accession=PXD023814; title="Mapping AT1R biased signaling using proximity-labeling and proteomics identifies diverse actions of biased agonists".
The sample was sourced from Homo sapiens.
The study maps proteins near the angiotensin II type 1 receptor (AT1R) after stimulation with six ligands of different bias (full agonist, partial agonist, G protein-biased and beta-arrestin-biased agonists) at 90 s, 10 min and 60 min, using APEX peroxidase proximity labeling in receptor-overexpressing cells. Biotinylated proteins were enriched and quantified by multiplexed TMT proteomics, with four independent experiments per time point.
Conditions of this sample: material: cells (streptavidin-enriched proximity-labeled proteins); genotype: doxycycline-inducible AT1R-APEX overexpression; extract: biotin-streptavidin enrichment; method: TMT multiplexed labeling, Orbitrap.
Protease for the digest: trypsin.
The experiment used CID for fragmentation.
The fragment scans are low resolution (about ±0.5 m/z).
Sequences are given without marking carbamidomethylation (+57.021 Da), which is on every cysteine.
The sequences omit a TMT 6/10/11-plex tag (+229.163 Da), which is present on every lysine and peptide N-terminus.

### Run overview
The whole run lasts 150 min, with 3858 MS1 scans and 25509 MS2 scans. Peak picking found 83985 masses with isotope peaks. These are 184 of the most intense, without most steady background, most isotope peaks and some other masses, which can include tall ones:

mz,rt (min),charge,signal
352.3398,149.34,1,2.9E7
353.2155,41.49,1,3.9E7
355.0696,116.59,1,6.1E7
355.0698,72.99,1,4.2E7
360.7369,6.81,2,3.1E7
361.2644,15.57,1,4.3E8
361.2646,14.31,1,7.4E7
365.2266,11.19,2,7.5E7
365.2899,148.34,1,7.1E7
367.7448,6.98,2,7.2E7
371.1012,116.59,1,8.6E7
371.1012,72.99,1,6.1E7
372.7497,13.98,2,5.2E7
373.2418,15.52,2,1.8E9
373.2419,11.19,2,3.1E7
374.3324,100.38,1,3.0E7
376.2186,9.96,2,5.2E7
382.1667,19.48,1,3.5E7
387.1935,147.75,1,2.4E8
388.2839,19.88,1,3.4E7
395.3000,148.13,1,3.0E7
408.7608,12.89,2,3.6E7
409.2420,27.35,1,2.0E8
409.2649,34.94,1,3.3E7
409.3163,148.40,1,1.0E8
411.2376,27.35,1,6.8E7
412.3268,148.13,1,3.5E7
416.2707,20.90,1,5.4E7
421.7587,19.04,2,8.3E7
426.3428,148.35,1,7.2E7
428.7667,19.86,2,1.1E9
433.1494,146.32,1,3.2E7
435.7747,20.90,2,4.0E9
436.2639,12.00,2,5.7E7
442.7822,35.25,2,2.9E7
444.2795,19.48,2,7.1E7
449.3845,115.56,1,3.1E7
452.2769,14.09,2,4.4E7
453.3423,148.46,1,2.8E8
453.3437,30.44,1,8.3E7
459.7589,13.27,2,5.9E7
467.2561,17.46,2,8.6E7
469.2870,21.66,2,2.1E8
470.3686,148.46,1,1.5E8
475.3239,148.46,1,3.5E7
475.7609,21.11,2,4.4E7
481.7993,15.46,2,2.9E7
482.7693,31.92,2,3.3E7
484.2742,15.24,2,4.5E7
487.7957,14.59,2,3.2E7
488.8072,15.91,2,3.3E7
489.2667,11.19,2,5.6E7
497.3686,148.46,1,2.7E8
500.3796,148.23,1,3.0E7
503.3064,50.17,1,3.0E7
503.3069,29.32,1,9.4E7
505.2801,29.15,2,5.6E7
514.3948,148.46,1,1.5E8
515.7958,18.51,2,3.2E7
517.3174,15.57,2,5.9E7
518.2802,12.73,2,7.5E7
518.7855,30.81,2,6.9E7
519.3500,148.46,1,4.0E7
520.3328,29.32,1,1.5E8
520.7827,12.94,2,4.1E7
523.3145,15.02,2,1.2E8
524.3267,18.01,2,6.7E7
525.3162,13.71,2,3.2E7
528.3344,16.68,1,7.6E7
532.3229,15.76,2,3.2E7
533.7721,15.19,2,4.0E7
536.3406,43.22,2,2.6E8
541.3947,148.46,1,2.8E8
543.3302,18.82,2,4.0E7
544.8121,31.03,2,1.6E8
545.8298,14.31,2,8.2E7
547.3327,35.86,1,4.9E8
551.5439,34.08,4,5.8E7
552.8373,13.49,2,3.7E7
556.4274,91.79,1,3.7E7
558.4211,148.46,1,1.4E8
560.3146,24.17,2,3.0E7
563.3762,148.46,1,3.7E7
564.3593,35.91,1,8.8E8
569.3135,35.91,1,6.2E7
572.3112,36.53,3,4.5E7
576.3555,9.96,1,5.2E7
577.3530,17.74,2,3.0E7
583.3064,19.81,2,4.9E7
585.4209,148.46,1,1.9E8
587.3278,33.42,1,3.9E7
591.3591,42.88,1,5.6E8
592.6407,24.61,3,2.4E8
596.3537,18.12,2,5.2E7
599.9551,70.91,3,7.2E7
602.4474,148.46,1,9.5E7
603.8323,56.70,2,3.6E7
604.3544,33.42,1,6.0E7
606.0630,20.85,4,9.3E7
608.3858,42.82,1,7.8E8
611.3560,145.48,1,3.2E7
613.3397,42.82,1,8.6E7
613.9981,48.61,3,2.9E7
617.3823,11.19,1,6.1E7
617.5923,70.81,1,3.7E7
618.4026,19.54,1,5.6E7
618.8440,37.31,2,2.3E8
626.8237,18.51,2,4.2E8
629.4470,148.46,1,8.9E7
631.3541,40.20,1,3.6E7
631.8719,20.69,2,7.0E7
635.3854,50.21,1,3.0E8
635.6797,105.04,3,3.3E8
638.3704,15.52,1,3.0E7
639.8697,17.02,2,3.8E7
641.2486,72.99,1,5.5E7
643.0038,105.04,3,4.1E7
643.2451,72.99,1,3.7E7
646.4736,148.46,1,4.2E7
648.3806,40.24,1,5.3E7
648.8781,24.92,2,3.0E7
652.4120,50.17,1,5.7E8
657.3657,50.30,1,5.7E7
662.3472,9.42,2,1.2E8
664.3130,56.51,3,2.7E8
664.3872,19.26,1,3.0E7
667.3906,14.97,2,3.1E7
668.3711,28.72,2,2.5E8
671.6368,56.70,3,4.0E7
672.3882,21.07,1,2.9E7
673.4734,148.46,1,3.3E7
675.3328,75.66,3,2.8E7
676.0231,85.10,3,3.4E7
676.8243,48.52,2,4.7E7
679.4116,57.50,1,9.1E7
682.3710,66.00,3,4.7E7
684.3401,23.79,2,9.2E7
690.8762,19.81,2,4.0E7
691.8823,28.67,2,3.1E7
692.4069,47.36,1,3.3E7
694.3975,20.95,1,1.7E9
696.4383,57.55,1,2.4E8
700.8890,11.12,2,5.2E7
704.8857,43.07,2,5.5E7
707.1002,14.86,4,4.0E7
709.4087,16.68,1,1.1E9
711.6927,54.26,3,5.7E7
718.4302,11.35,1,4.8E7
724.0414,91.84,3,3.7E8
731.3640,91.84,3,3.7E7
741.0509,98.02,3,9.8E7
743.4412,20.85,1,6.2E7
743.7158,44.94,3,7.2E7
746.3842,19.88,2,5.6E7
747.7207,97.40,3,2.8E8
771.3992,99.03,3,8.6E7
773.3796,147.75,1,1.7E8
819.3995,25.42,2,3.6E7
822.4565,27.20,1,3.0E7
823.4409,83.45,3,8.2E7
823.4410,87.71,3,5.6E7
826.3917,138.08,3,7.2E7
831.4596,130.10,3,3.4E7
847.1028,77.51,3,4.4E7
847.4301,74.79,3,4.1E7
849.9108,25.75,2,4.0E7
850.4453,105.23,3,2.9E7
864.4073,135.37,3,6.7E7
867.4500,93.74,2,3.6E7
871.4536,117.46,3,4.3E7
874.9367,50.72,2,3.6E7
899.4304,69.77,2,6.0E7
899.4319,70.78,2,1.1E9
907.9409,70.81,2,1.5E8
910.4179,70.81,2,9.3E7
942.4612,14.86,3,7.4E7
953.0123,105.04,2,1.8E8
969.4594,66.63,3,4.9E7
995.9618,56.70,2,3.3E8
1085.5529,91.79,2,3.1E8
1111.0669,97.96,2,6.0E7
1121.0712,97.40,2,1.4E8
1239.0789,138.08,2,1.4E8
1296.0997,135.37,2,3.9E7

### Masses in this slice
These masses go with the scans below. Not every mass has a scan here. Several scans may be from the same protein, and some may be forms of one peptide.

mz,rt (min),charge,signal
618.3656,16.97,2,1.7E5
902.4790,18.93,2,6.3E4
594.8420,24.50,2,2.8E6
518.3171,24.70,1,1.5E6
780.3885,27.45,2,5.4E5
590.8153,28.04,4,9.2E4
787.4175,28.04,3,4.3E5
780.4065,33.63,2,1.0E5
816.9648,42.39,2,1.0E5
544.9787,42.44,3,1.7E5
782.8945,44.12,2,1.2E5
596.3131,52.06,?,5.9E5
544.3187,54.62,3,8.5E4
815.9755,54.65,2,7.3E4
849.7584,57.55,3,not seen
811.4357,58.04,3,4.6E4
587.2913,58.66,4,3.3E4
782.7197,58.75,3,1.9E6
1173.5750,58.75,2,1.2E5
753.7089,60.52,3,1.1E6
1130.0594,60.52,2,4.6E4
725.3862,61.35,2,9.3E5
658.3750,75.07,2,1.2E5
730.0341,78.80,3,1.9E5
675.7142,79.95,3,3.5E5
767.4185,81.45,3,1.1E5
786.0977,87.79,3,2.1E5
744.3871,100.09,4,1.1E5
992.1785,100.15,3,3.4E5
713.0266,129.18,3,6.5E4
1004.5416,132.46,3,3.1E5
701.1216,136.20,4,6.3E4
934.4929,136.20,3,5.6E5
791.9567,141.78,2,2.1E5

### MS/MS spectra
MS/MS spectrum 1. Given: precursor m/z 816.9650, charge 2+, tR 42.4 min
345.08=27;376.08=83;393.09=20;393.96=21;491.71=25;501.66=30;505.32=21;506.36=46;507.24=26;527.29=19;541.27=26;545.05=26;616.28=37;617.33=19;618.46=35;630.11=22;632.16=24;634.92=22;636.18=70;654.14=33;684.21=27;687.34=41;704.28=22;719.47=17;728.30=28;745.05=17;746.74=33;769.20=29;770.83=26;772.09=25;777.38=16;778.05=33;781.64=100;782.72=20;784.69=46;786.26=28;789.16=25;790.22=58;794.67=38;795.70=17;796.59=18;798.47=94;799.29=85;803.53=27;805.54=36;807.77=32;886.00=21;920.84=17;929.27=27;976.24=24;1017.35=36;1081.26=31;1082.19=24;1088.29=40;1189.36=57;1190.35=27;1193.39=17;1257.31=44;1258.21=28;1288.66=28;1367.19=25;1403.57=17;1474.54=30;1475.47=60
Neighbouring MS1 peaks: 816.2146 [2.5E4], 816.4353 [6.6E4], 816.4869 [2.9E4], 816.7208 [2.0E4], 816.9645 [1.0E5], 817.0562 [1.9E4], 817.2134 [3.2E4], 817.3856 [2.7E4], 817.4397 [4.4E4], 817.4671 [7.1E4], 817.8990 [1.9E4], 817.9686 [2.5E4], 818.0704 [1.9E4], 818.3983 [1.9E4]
Leading candidate: DVTAAQAELEK (confident, 99%)
Matched peaks: b1 345.08; y1 376.08; y2 505.32; b3-H2O 527.29; b3 545.05; b4 616.28; b4 isotope 617.33; y3 618.46; b5 687.34; prec-H2O 2+ 807.77; y6-NH3 929.27; y7 1017.35; y8 1088.29; y9 1189.36; y9 isotope 1190.35; b10 1257.31; b10 isotope 1258.21; y10 1288.66

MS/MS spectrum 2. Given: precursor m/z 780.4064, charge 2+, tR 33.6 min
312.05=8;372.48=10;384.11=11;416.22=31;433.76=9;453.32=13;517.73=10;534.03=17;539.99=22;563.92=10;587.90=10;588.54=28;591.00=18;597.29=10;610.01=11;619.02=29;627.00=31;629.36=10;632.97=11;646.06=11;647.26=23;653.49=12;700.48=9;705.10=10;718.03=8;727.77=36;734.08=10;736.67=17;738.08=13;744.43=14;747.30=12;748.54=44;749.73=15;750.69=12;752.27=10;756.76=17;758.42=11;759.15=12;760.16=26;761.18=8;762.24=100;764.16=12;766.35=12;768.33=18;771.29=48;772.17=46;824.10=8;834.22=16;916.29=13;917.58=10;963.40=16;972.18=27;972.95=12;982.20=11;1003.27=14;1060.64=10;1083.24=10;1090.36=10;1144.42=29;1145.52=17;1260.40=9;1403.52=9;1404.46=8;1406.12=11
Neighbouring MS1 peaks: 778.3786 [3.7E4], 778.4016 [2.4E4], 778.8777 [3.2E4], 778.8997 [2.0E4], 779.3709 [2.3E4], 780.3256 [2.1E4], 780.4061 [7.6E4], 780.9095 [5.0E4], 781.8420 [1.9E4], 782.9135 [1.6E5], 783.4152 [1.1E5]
Leading candidate: ADGDCSQPVLLR (fairly confident, 90%)
Matched peaks: b2 416.22; y5 597.29; b5 748.54; b5 isotope 749.73; prec-H2O 2+ 771.29; b7 963.40; b8 1060.64; y10 1144.42; y10 isotope 1145.52

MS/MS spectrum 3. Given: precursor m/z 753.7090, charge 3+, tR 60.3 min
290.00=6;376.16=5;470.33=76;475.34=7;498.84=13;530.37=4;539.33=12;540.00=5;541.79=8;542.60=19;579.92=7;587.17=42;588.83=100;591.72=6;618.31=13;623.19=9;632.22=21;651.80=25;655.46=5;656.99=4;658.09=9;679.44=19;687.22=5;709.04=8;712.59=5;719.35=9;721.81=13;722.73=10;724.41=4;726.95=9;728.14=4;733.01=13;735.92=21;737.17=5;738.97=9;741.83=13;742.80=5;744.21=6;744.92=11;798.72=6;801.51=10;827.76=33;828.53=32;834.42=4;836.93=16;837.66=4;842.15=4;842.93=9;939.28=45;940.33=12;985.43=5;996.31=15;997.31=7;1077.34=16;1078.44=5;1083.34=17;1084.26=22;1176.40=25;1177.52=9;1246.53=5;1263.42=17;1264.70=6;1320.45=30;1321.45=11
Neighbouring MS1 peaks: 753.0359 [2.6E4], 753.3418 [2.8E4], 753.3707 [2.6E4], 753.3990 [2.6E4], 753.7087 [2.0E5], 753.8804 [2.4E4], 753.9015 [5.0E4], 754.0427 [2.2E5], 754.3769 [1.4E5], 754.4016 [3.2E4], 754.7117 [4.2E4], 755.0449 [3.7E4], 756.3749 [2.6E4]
Leading candidate: AFGLTDDQVSGPPSAPAEDR (confident, 99%)
Matched peaks: y2 290.00; y9 2+ 470.33; y10 2+ 498.84; b8 2+ 539.33; y11 2+ 542.60; y5 587.17; b9 2+ 588.83; y12 2+ 591.72; b4 618.31; b10-H2O 2+ 623.19; b10 2+ 632.22; b11-H2O 2+ 651.80; y6 658.09; b5 719.35; b14 2+ 801.51; b15-H2O 2+ 827.76; b6 834.42; b15 2+ 836.93; y8 842.15; y9 939.28; y9 isotope 940.33; b18 2+ 985.43; y10 996.31; y10 isotope 997.31; b8 1077.34; b8 isotope 1078.44; y11 1083.34; b9 1176.40; b9 isotope 1177.52; b10-NH3 1246.53; b10 1263.42; b11 1320.45; b11 isotope 1321.45

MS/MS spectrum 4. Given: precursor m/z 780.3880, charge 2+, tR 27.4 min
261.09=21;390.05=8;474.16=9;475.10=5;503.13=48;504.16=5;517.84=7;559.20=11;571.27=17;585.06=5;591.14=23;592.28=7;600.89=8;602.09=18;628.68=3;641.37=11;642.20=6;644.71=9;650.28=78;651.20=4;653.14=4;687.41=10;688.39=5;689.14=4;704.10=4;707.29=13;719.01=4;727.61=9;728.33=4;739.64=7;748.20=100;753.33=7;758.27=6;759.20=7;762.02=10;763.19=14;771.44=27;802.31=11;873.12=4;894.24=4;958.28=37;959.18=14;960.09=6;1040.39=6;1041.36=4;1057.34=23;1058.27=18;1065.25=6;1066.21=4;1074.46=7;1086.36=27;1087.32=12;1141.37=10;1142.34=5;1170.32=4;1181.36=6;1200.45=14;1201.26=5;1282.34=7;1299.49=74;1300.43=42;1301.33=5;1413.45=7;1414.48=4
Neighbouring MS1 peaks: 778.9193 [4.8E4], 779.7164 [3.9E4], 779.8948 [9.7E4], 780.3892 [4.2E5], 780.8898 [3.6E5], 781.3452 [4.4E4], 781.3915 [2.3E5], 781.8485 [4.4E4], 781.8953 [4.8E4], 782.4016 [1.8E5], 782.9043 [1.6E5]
Leading candidate: CLPSDGVQNVNQ (confident, 99%)
Matched peaks: y2 261.09; b1 390.05; y4 474.16; b2 503.13; b2 isotope 504.16; y5-NH3 585.06; y5 602.09; b4 687.41; b4 isotope 688.39; y7 758.27; prec-H2O 2+ 771.44; b5 802.31; y8 873.12; b7 958.28; b7 isotope 959.18; y10-NH3 1040.39; y10-NH3 isotope 1041.36; y10 1057.34; y10 isotope 1058.27; b8 1086.36; b8 isotope 1087.32; y11 1170.32; b9 1200.45; b9 isotope 1201.26; b10 1299.49; b10 isotope 1300.43; b11 1413.45; b11 isotope 1414.48

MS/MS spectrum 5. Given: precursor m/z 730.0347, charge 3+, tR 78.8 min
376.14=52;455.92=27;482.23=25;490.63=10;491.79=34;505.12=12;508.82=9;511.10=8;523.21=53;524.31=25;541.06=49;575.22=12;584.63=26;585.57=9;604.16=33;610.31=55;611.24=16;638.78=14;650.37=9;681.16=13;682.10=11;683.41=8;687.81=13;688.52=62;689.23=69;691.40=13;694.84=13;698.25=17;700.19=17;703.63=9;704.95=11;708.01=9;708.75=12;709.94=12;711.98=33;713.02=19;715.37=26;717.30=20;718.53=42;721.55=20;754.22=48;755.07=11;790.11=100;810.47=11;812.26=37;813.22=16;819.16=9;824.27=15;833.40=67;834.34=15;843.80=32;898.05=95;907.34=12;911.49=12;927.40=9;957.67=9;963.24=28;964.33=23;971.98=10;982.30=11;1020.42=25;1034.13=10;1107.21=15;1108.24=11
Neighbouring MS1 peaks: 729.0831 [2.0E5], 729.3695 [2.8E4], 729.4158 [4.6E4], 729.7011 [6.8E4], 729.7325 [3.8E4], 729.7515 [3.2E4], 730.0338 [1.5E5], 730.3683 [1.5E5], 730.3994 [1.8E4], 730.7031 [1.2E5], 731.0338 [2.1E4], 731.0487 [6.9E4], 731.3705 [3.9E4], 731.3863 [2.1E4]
Leading candidate: ETADTDTADQVMASFK (fairly confident, 90%)
Matched peaks: y1 376.14; b8-H2O 2+ 508.82; y2 523.21; y2 isotope 524.31; b9 2+ 575.22; y3 610.31; y3 isotope 611.24; y4 681.16; b11 2+ 689.23; y11 2+ 721.55; b12 2+ 754.22; b13 2+ 790.11; y5 812.26; y5 isotope 813.22; b14-H2O 2+ 824.27; b14 2+ 833.40; b15-H2O 2+ 898.05; y6 911.49; b7 963.24

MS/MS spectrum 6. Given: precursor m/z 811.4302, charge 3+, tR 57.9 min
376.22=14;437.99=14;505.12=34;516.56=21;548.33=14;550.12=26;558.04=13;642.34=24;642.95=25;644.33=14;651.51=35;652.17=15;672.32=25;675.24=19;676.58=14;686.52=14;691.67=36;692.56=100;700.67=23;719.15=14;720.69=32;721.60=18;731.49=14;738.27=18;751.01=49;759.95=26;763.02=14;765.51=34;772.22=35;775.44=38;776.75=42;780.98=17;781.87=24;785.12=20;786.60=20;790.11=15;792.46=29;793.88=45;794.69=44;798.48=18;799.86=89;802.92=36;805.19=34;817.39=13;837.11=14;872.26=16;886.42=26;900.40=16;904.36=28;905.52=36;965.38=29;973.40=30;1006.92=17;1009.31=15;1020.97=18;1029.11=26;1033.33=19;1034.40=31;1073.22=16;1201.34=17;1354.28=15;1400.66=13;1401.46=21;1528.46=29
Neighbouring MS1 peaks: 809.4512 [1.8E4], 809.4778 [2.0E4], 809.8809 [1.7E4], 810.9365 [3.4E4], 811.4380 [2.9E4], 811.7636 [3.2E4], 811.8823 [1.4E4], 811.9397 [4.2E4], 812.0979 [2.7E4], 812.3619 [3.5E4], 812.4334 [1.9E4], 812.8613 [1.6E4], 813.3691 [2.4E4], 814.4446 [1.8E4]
Leading candidate: EQPPGYAIDTVQVN[Deamidated]GQEK (tentative, 45%); something unlisted (tentative, 55%)
Matched peaks: y1 376.22; y2 505.12; b10-H2O 2+ 642.34; b10 2+ 651.51; b11-H2O 2+ 691.67; b11 2+ 700.67; b5 738.27; y5 805.19; b14 2+ 872.26; b15 2+ 900.40; y6 904.36; y16 2+ 973.40; b11 1400.66; b12 1528.46

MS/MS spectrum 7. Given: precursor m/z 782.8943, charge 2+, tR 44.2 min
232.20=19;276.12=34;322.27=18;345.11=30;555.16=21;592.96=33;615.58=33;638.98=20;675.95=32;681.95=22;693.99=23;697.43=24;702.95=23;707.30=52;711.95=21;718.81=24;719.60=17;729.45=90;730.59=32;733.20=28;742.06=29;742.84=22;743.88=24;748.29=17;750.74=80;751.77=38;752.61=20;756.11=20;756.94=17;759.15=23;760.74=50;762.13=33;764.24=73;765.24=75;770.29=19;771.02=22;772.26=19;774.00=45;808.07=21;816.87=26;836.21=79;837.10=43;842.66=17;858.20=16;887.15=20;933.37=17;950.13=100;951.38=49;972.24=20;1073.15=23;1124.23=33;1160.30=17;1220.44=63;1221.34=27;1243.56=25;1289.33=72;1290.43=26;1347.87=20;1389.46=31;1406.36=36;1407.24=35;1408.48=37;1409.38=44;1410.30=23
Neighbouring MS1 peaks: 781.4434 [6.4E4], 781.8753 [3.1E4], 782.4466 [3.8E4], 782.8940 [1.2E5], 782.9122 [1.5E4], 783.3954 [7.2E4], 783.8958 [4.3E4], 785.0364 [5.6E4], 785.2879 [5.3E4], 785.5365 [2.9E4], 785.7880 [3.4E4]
Leading candidate: DFTNENPLETR (confident, 99%)
Matched peaks: y2 276.12; b1 345.11; b3 592.96; b4 707.30; y6 729.45; y6 isotope 730.59; prec-H2O 2+ 774.00; b5 836.21; b5 isotope 837.10; y7 858.20; b6-NH3 933.37; b6 950.13; y8 972.24; y9 1073.15; b8 1160.30; y10 1220.44; y10 isotope 1221.34; b9 1289.33; b9 isotope 1290.43

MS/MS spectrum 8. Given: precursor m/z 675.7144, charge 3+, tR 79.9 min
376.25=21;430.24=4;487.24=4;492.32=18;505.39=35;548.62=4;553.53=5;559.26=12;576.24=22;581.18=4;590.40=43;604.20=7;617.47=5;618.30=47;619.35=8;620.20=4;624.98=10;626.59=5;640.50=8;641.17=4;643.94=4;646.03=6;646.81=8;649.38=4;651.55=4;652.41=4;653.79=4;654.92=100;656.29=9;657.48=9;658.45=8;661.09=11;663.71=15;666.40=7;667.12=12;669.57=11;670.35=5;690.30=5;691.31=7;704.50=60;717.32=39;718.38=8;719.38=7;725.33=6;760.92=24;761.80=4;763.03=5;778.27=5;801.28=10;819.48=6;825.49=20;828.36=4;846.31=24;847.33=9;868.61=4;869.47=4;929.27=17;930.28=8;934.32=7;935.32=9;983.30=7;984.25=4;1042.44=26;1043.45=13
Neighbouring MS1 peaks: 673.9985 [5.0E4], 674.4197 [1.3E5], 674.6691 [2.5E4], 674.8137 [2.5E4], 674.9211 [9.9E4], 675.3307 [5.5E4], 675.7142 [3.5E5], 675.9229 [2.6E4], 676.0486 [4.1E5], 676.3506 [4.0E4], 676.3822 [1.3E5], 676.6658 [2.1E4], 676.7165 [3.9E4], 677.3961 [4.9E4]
Leading candidate: AEEIEQLHEVIEK (confident, 99%)
Matched peaks: y1 376.25; b2 430.24; y2-H2O 487.24; y6 2+ 492.32; y2 505.39; b3 559.26; b8 2+ 590.40; y3 618.30; y3 isotope 619.35; b9 2+ 654.92; prec-H2O 3+ 669.57; b10 2+ 704.50; y4 717.32; y4 isotope 718.38; b11 2+ 760.92; b5 801.28; b12 2+ 825.49; y5-H2O 828.36; y5 846.31; y5 isotope 847.33; b6 929.27; b6 isotope 930.28; b7 1042.44; b7 isotope 1043.45

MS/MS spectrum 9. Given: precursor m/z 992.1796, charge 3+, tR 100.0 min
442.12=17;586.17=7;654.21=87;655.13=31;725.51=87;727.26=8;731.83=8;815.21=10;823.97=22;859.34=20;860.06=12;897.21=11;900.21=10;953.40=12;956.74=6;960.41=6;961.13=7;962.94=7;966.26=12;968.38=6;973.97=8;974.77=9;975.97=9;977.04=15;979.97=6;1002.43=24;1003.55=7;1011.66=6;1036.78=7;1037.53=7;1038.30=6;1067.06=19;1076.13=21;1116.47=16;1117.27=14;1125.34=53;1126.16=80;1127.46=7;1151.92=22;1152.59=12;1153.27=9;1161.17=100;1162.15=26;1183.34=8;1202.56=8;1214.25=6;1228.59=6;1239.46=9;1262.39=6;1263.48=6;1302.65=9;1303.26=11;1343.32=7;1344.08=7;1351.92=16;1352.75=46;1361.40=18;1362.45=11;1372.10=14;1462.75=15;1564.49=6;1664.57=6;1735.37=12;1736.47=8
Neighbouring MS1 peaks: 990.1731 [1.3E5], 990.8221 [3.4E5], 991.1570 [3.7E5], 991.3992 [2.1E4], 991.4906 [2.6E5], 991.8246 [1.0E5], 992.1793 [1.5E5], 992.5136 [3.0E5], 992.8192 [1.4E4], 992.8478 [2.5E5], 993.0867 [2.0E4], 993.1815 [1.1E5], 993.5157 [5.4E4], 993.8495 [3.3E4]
Leading candidate: AVALGFEDTEVTTTAGGTAEVAPDAVPR (fairly confident, 90%)
Matched peaks: y4 442.12; y6 654.21; y6 isotope 655.13; y7 725.51; b14-H2O 2+ 823.97; b15-H2O 2+ 859.34; b16 2+ 897.21; y9 953.40; y20-H2O 2+ 962.94; b18 2+ 975.97; b19-H2O 2+ 1002.43; b19 2+ 1011.66; b20-H2O 2+ 1067.06; b20 2+ 1076.13; b21-H2O 2+ or b9-NH3 1116.47; y11 or b21 2+ 1125.34; b22-H2O 2+ 1151.92; b22 2+ 1161.17; y13 1239.46; b10 1262.39; b25 2+ 1302.65; b26 2+ 1351.92; b11 1361.40; b11 isotope 1362.45; b12 1462.75; b14 1664.57

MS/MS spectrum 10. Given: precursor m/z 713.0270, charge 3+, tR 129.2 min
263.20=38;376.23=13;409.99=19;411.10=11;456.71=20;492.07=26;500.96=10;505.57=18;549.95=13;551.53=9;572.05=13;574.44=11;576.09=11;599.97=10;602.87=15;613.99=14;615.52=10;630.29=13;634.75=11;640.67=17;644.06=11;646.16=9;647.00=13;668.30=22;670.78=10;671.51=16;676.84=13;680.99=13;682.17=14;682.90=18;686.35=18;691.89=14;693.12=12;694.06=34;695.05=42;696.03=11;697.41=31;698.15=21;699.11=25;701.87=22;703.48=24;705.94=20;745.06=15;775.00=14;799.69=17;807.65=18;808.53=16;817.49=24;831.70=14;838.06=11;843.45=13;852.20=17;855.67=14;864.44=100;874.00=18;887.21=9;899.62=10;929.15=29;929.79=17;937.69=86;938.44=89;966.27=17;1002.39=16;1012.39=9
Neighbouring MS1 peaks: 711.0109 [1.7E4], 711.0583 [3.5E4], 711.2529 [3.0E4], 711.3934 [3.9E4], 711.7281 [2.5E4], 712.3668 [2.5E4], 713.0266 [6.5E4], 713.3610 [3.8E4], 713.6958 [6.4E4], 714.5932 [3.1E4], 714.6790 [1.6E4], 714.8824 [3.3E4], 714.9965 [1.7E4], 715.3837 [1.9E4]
Leading candidate: QVEEQSAAANEEVLFPF (tentative, 60%); something unlisted (tentative, 40%)
Matched peaks: y2 263.20; b11 2+ 694.06; b4-H2O 697.41; b5 843.45; b14 2+ 864.44; b15 2+ 938.44

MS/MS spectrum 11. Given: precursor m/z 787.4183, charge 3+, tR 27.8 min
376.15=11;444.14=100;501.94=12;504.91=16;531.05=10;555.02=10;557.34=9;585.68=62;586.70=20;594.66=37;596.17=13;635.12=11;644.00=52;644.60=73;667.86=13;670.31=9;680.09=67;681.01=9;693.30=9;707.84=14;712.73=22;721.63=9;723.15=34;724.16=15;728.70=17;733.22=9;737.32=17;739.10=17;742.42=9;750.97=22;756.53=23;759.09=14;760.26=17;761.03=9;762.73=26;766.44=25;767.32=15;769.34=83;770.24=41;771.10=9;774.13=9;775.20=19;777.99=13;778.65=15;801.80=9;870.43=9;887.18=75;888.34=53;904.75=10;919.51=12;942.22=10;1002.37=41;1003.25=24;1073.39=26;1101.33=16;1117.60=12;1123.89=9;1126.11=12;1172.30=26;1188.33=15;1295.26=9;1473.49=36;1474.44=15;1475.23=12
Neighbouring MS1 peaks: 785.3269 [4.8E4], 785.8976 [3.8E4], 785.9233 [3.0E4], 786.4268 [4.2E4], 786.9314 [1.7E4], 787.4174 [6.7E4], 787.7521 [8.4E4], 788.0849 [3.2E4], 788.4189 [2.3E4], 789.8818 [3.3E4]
Leading candidate: QATSTSGPASAVADPPSTEK (fairly confident, 90%)
Matched peaks: y1 376.15; y6 2+ 444.14; b11-H2O 2+ 585.68; b11 2+ 594.66; b12-H2O 2+ 635.12; b12 2+ 644.60; b13 2+ 680.09; y4 693.30; b14 2+ 737.32; y14-H2O 2+ 769.34; y6 887.18; y6 isotope 888.34; b8-NH3 942.22; y7 1002.37; y7 isotope 1003.25; y8 1073.39; y9 1172.30; b11 1188.33; b14 1473.49; b14 isotope 1474.44

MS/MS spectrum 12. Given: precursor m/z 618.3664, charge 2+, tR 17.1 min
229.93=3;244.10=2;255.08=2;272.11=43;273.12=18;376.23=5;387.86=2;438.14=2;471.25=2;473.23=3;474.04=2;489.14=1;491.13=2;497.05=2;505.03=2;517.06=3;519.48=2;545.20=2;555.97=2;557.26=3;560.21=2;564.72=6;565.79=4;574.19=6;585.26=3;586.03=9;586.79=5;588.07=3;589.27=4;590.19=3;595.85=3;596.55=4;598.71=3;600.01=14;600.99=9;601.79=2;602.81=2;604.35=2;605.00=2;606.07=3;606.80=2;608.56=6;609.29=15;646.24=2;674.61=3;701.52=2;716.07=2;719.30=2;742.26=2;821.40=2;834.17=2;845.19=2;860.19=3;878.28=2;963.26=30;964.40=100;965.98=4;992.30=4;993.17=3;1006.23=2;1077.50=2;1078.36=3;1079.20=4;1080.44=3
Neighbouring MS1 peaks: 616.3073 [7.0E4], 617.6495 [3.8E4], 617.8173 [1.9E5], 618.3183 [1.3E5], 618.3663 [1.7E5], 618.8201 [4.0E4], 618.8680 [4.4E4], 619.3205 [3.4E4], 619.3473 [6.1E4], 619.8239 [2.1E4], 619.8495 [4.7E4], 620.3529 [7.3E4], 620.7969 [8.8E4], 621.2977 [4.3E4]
Leading candidate: ASEEITK (tentative, 50%); something unlisted (tentative, 50%)
Matched peaks: y1 376.23; b3 517.06; prec-H2O 2+ 609.29; b4 646.24; b6 860.19

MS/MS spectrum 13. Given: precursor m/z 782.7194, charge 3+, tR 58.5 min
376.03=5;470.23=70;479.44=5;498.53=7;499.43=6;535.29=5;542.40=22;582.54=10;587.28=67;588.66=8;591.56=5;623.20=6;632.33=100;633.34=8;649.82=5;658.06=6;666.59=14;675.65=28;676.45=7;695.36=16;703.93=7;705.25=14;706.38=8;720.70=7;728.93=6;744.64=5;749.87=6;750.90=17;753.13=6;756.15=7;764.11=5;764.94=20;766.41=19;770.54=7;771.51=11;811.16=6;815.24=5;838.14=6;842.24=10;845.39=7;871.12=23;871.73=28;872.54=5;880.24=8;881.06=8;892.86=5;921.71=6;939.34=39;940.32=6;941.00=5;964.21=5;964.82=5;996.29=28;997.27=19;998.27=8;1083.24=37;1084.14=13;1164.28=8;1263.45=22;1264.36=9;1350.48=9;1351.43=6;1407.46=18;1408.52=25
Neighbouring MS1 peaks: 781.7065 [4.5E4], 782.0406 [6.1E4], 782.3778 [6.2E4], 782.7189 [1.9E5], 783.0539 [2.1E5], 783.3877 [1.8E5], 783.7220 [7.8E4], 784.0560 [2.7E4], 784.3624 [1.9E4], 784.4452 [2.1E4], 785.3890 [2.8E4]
Against scan 3, the neutral mass is about 87.03 Da heavier. Recurring here: that scan's y8, y9, y9 2+, y10, y10 2+, y11, y11 2+ and y12 2+. Shifted by that mass, divided by the ion's charge: that scan's b4 to 705.25 (b5 here), b8 to 1164.28 (b9 here), b9 to 1263.45 (b10 here), b9 2+ to 632.33 (b10 2+ here), b10 to 1350.48 (b11 here).
Leading candidate: SAFGLTDDQVSGPPSAPAEDR (confident, 99%)
Matched peaks: y9 2+ 470.23; y10 2+ 498.53; b3 535.29; y11 2+ 542.40; y12-H2O 2+ or b9 2+ 582.54; y5 587.28; y12 2+ 591.56; b10-H2O 2+ 623.20; b10 2+ 632.33; y6 658.06; b11-H2O 2+ 666.59; b11 2+ 675.65; b12-H2O 2+ 695.36; b5 705.25; b5 isotope 706.38; y8 842.24; b16-H2O 2+ or b16-NH3 2+ 871.73; b16 2+ 880.24; y9 939.34; y9 isotope 940.32; y10 996.29; y10 isotope 997.27; y11 1083.24; y11 isotope 1084.14; b9 1164.28; b10 1263.45; b10 isotope 1264.36; b11 1350.48; b11 isotope 1351.43; b12 or y14-H2O 1407.46

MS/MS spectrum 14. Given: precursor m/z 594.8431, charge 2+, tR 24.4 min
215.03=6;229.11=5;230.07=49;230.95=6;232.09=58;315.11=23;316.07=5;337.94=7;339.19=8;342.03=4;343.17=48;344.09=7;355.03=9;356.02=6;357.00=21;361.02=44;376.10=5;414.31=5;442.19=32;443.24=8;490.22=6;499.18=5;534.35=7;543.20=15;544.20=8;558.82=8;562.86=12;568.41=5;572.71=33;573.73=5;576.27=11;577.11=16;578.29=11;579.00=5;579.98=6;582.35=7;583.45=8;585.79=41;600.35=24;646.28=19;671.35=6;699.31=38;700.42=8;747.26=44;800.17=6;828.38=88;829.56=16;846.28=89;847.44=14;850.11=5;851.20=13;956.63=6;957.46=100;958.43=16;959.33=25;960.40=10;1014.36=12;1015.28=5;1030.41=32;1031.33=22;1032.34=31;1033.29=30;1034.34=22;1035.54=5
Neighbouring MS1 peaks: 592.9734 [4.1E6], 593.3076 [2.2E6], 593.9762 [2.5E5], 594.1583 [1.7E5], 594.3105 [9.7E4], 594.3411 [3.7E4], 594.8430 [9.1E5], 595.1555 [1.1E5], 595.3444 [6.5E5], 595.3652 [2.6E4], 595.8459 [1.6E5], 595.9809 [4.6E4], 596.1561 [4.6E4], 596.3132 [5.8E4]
Leading candidate: IVTGVEEGR (confident, 99%)
Matched peaks: y2-NH3 215.03; y2 232.09; a1 315.11; b1 343.17; y3 361.02; a2 414.31; b2 442.19; b2 isotope 443.24; y4 490.22; b3 543.20; b4-H2O 582.35; prec-H2O 2+ 585.79; b4 600.35; y6 646.28; a5 671.35; b5 699.31; b5 isotope 700.42; y7 747.26; b6 828.38; b6 isotope 829.56; y8 846.28; y8 isotope 847.44; b7 957.46; b7 isotope 958.43; b8 1014.36; b8 isotope 1015.28

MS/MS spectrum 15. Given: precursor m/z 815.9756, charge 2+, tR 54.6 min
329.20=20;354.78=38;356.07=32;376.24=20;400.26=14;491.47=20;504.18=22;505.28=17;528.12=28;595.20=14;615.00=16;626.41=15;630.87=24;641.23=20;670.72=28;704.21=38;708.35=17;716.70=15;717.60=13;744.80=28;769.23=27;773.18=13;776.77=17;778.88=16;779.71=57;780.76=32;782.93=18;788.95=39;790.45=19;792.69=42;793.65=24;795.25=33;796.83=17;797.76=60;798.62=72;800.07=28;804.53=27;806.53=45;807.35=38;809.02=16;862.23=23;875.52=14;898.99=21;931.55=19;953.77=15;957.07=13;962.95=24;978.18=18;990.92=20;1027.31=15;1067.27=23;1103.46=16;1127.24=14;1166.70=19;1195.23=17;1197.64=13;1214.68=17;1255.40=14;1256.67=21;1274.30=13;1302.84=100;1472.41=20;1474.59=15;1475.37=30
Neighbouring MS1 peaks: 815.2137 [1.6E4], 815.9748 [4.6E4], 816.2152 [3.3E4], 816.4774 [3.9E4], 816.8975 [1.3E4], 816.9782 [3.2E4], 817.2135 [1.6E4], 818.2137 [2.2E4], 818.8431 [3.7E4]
Leading candidate: VAQLQEEVEK (confident, 99%)
Matched peaks: b1 329.20; y1 376.24; b2 400.26; b3 528.12; b4 641.23; b5 769.23; prec-H2O 2+ 806.53; y5 862.23; b7 1027.31; y7 1103.46; b9 1255.40; y9 1302.84

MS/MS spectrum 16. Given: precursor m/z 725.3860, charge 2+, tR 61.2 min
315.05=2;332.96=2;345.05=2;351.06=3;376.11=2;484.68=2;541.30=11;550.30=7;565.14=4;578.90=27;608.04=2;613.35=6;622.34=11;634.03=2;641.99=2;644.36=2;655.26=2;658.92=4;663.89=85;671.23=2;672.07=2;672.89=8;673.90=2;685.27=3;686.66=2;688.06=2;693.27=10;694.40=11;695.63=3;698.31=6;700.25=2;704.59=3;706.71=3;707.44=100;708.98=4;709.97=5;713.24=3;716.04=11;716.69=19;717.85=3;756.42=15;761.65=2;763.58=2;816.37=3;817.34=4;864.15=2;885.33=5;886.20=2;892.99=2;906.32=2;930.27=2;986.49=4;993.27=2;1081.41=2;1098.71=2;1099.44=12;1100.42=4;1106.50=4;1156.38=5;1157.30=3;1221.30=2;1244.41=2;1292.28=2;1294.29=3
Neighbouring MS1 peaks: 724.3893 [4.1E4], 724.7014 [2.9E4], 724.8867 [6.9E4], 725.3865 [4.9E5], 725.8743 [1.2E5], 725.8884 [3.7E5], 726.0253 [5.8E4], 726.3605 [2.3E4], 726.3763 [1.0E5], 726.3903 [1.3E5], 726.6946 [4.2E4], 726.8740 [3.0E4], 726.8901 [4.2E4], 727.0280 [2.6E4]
Leading candidate: NLEAVETLGSTS (fairly confident, 90%)
Matched peaks: y4 351.06; y6 565.14; y7 694.40; prec-H2O 2+ 716.04; b5 756.42; b6 885.33; b6 isotope 886.20; b7 986.49; b8-H2O 1081.41; b8 1099.44; b8 isotope 1100.42; y11 1106.50; b9 1156.38; b9 isotope 1157.30

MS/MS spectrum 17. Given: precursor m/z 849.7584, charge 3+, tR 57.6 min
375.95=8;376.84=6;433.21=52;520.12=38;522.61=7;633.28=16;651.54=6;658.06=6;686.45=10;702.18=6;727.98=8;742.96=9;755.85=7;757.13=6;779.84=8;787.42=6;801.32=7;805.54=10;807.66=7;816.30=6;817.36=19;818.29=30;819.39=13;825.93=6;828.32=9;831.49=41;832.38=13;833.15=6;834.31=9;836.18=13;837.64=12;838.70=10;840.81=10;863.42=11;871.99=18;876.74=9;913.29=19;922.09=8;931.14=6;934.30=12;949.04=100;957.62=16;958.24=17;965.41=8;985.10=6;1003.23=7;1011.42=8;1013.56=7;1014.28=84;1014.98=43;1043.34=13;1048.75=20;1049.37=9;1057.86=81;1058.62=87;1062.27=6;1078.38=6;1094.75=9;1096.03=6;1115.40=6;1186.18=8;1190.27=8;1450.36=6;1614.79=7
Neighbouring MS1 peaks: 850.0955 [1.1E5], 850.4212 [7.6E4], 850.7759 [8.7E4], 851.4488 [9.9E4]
Leading candidate: AQTQEFQGSEDYETALSGK (fairly confident, 90%)
Matched peaks: y1 375.95; y2 433.21; y3 520.12; y4 633.28; b4 658.06; y5-H2O 686.45; y6 805.54; b13 2+ or y14-H2O 2+ 871.99; b14-H2O 2+ 913.29; b14 2+ 922.09; b6 or y7 934.30; b15-H2O 2+ 949.04; b15 2+ 958.24; b16 2+ 1014.28; b17-H2O 2+ 1048.75; b17 2+ 1057.86; b7 1062.27; b11 1450.36

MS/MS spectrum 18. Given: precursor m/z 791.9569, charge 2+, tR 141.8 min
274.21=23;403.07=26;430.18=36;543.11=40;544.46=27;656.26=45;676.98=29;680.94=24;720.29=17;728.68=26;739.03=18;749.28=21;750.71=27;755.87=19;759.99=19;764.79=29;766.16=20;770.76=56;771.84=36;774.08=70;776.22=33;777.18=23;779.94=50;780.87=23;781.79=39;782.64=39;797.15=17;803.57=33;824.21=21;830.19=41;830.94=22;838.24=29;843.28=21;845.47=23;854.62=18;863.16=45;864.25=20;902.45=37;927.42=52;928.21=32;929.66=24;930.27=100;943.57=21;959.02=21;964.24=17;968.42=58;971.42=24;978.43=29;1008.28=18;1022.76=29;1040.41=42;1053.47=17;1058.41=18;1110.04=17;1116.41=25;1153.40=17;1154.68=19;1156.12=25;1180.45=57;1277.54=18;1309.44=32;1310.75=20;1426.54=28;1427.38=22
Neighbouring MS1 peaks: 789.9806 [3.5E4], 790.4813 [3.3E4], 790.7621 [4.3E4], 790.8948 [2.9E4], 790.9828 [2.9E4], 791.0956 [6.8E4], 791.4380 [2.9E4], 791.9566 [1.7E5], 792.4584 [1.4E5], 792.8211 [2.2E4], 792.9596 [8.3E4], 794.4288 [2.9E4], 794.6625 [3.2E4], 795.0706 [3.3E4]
Leading candidate: SLLIFVYDEVR (confident, 99%)
Matched peaks: y2 274.21; y3 403.07; b2 430.18; b3 543.11; b4 656.26; y5 680.94; y6 779.94; y6 isotope 780.87; b5 803.57; b6 902.45; y7 927.42; y8 1040.41; y9 1153.40; b8 1180.45; b9 1309.44

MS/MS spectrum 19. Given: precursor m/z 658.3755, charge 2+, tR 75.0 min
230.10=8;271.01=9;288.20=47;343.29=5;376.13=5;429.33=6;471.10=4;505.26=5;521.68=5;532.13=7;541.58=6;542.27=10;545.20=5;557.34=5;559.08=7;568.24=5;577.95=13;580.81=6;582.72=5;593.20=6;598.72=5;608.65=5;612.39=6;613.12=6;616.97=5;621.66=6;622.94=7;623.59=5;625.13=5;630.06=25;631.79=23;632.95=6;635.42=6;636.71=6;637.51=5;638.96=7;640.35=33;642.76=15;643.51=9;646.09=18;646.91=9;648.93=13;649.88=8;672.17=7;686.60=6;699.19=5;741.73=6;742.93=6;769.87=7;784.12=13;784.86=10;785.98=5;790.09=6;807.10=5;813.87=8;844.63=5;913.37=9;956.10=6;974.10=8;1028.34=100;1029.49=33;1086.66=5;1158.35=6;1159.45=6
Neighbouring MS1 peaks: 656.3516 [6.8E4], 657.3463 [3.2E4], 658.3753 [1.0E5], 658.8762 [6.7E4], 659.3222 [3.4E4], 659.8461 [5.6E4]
Leading candidate: IQALEEDLR (confident, 99%)
Matched peaks: y2-NH3 271.01; y2 288.20; b1 343.29; b2 471.10; y4 532.13; b3 542.27; b5 784.12; b6 913.37; b7 1028.34; b7 isotope 1029.49

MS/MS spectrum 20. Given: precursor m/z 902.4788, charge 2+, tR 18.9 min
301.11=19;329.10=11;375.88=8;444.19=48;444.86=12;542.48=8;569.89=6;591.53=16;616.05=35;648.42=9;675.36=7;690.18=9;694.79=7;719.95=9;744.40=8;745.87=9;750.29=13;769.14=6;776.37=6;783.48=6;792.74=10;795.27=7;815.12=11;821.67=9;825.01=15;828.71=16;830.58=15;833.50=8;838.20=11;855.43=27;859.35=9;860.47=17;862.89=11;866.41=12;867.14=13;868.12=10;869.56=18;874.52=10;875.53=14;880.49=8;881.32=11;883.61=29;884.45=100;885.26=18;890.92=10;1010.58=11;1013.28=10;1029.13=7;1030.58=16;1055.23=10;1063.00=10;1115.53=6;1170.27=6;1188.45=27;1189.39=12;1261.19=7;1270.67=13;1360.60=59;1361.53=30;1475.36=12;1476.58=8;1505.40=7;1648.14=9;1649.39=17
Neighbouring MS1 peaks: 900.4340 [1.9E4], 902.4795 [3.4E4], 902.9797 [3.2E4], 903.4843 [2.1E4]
Leading candidate: unidentified

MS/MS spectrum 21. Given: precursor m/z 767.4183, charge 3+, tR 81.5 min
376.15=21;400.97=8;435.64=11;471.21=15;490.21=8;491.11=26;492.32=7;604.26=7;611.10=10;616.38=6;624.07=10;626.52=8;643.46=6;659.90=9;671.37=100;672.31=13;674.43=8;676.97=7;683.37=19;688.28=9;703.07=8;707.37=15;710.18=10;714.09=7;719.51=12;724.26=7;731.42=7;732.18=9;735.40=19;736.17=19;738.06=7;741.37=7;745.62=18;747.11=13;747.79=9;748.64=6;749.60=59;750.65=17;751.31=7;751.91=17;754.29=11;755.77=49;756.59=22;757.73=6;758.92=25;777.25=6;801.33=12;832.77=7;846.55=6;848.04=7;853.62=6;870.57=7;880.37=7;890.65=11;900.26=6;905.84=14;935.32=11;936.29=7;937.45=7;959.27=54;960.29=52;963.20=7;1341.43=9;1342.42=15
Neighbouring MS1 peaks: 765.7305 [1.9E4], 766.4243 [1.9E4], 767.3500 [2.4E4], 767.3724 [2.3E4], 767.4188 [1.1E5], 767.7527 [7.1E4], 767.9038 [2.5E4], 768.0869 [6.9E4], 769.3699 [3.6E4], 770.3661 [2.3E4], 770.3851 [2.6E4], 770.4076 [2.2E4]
Leading candidate: QSENISAPPVLSEDIDK (confident, 99%)
Matched peaks: y1 376.15; y2 491.11; y3 604.26; y10 2+ 671.37; b11-H2O 2+ 674.43; b11 2+ 683.37; b4 688.28; y11 2+ 707.37; y4 719.51; y12-H2O 2+ 741.37; b5 801.33; b15 2+ 905.84; y6 935.32; y6 isotope 936.29; b7 959.27

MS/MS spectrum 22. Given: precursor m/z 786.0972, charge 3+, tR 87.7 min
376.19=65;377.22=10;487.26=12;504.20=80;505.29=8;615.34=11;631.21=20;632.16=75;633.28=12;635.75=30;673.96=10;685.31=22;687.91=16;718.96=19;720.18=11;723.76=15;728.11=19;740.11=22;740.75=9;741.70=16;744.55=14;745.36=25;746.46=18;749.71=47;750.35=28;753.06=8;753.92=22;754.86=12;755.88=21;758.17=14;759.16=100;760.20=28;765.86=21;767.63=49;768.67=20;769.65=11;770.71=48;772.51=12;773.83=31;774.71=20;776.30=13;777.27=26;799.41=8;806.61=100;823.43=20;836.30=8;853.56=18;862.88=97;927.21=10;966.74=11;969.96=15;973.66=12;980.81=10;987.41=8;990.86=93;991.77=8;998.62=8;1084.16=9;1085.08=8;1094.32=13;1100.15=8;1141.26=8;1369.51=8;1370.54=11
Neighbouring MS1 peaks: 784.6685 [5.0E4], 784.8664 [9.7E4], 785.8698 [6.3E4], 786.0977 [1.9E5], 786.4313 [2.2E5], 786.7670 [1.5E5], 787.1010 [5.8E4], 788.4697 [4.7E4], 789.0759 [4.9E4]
Leading candidate: DSQQAPLDGEVELLQQK (confident, 99%)
Matched peaks: y1 376.19; y1 isotope 377.22; y2 504.20; y2 isotope 505.29; y3 632.16; y3 isotope 633.28; b10 2+ 635.75; b11 2+ or y10-H2O 2+ 685.31; b12-H2O 2+ 740.75; y4 745.36; b12 2+ 749.71; b5 759.16; b5 isotope 760.20; y12 2+ 799.41; b13 2+ 806.61; b14 2+ 862.88; b15 2+ 927.21; y6 987.41; b16 2+ 990.86; b9 1141.26; b11 1369.51

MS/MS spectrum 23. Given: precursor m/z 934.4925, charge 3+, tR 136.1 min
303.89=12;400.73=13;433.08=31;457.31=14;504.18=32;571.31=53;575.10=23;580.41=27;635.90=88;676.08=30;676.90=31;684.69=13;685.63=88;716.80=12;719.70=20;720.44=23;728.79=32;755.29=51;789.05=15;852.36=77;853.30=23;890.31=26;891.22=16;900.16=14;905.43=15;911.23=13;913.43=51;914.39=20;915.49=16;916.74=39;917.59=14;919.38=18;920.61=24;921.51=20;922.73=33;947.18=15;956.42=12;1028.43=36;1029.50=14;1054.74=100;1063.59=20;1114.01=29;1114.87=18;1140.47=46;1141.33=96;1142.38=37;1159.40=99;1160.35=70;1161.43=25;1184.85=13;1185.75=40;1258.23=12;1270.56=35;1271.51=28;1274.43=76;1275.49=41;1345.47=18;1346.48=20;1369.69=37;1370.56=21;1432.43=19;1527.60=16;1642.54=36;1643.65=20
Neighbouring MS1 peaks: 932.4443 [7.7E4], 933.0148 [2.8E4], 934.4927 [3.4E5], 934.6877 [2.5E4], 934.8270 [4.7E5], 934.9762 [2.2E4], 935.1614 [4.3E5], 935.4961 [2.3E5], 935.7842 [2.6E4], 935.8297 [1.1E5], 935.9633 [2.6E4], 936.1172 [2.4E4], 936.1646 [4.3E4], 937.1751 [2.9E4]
Leading candidate: IQESLIDLEVSADPTATLTAAEER (confident, 99%)
Matched peaks: y2 303.89; b5 2+ 400.73; y3 433.08; b6 2+ 457.31; y4 504.18; y5 575.10; y11 2+ 580.41; y6 676.08; y14 2+ 716.80; b12-H2O 2+ 755.29; y7 789.05; y8 890.31; y8 isotope 891.22; b6 913.43; b6 isotope 914.39; b16 2+ 956.42; b7 1028.43; b7 isotope 1029.50; b18-H2O 2+ 1054.74; b18 2+ 1063.59; b19 2+ 1114.01; b20-H2O 2+ 1140.47; b8 1141.33; b8 isotope 1142.38; y11 1159.40; y11 isotope 1160.35; b21 2+ 1184.85; b9 1270.56; b9 isotope 1271.51; y12 1274.43; y12 isotope 1275.49; y13 1345.47; b10 1369.69; b10 isotope 1370.56; y14 1432.43; b12 1527.60; b13 1642.54; b13 isotope 1643.65

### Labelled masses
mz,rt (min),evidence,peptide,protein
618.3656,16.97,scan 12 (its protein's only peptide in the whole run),ASEEITK (uncertain),"ATG4C, if the peptide is right (rests on one peptide)"
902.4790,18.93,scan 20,not assigned,-
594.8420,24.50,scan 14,IVTGVEEGR,ATP1A1 (or a close relative)
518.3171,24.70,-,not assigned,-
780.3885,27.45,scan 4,CLPSDGVQNVNQ,SLC19A1
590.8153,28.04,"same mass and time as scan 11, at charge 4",QATSTSGPASAVADPPSTEK,RSRC1
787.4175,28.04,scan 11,QATSTSGPASAVADPPSTEK,RSRC1
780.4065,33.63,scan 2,ADGDCSQPVLLR,KAZN
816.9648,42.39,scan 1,DVTAAQAELEK,CDK5RAP2
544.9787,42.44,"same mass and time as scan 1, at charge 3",DVTAAQAELEK,CDK5RAP2
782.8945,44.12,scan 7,DFTNENPLETR,ATP1A1
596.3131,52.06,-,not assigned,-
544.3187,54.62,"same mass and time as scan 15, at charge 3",VAQLQEEVEK,PCNT
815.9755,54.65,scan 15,VAQLQEEVEK,PCNT
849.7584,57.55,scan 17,AQTQEFQGSEDYETALSGK,CDK5RAP2
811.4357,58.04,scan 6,EQPPGYAIDTVQVN[Deamidated]GQEK (only a guess),"RHOT2, if the peptide is right"
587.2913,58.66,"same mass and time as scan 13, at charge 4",SAFGLTDDQVSGPPSAPAEDR,TFG
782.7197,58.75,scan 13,SAFGLTDDQVSGPPSAPAEDR,TFG
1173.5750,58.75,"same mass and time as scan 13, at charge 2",SAFGLTDDQVSGPPSAPAEDR,TFG
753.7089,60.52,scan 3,AFGLTDDQVSGPPSAPAEDR,TFG
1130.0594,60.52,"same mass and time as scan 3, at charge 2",AFGLTDDQVSGPPSAPAEDR,TFG
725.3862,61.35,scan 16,NLEAVETLGSTS,ATP1A1 (or a close relative)
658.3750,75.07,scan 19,IQALEEDLR,CDK5RAP2
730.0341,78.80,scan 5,ETADTDTADQVMASFK,ACTN1
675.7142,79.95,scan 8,AEEIEQLHEVIEK,PCNT
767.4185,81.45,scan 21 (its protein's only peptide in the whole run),QSENISAPPVLSEDIDK,DMXL2 (rests on one peptide)
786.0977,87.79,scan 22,DSQQAPLDGEVELLQQK,PCNT
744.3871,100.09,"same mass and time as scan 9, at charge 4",AVALGFEDTEVTTTAGGTAEVAPDAVPR,ADCY6
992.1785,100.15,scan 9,AVALGFEDTEVTTTAGGTAEVAPDAVPR,ADCY6
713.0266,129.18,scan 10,QVEEQSAAANEEVLFPF (uncertain),"CEP170, if the peptide is right"
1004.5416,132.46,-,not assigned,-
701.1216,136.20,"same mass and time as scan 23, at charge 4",IQESLIDLEVSADPTATLTAAEER,VPS50
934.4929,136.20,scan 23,IQESLIDLEVSADPTATLTAAEER,VPS50
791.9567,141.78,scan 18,SLLIFVYDEVR,ATP1A1

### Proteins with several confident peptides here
- Scans 1, 17 and 19: 3 peptides of CDK5 regulatory subunit-associated protein 2 (CDK5RAP2, Q96SN8). These scans cover residues 170-180, 292-300 and 358-376 of its 1893 residues.
- Scans 3 and 13: 2 peptides of Protein TFG (TFG, Q92734). These scans cover residues 183-203 of its 400 residues.
- Scans 7, 14, 16 and 18: 4 peptides of Sodium/potassium-transporting ATPase subunit alpha-1 (ATP1A1, P05023). These scans cover residues 230-240, 360-371, 758-766 and 995-1005 of its 1023 residues. 2 of the peptides could also come from a close relative.
- Scans 8, 15 and 22: 3 peptides of Pericentrin (PCNT, O95613). These scans cover residues 1519-1535, 1578-1587 and 1736-1748 of its 3336 residues.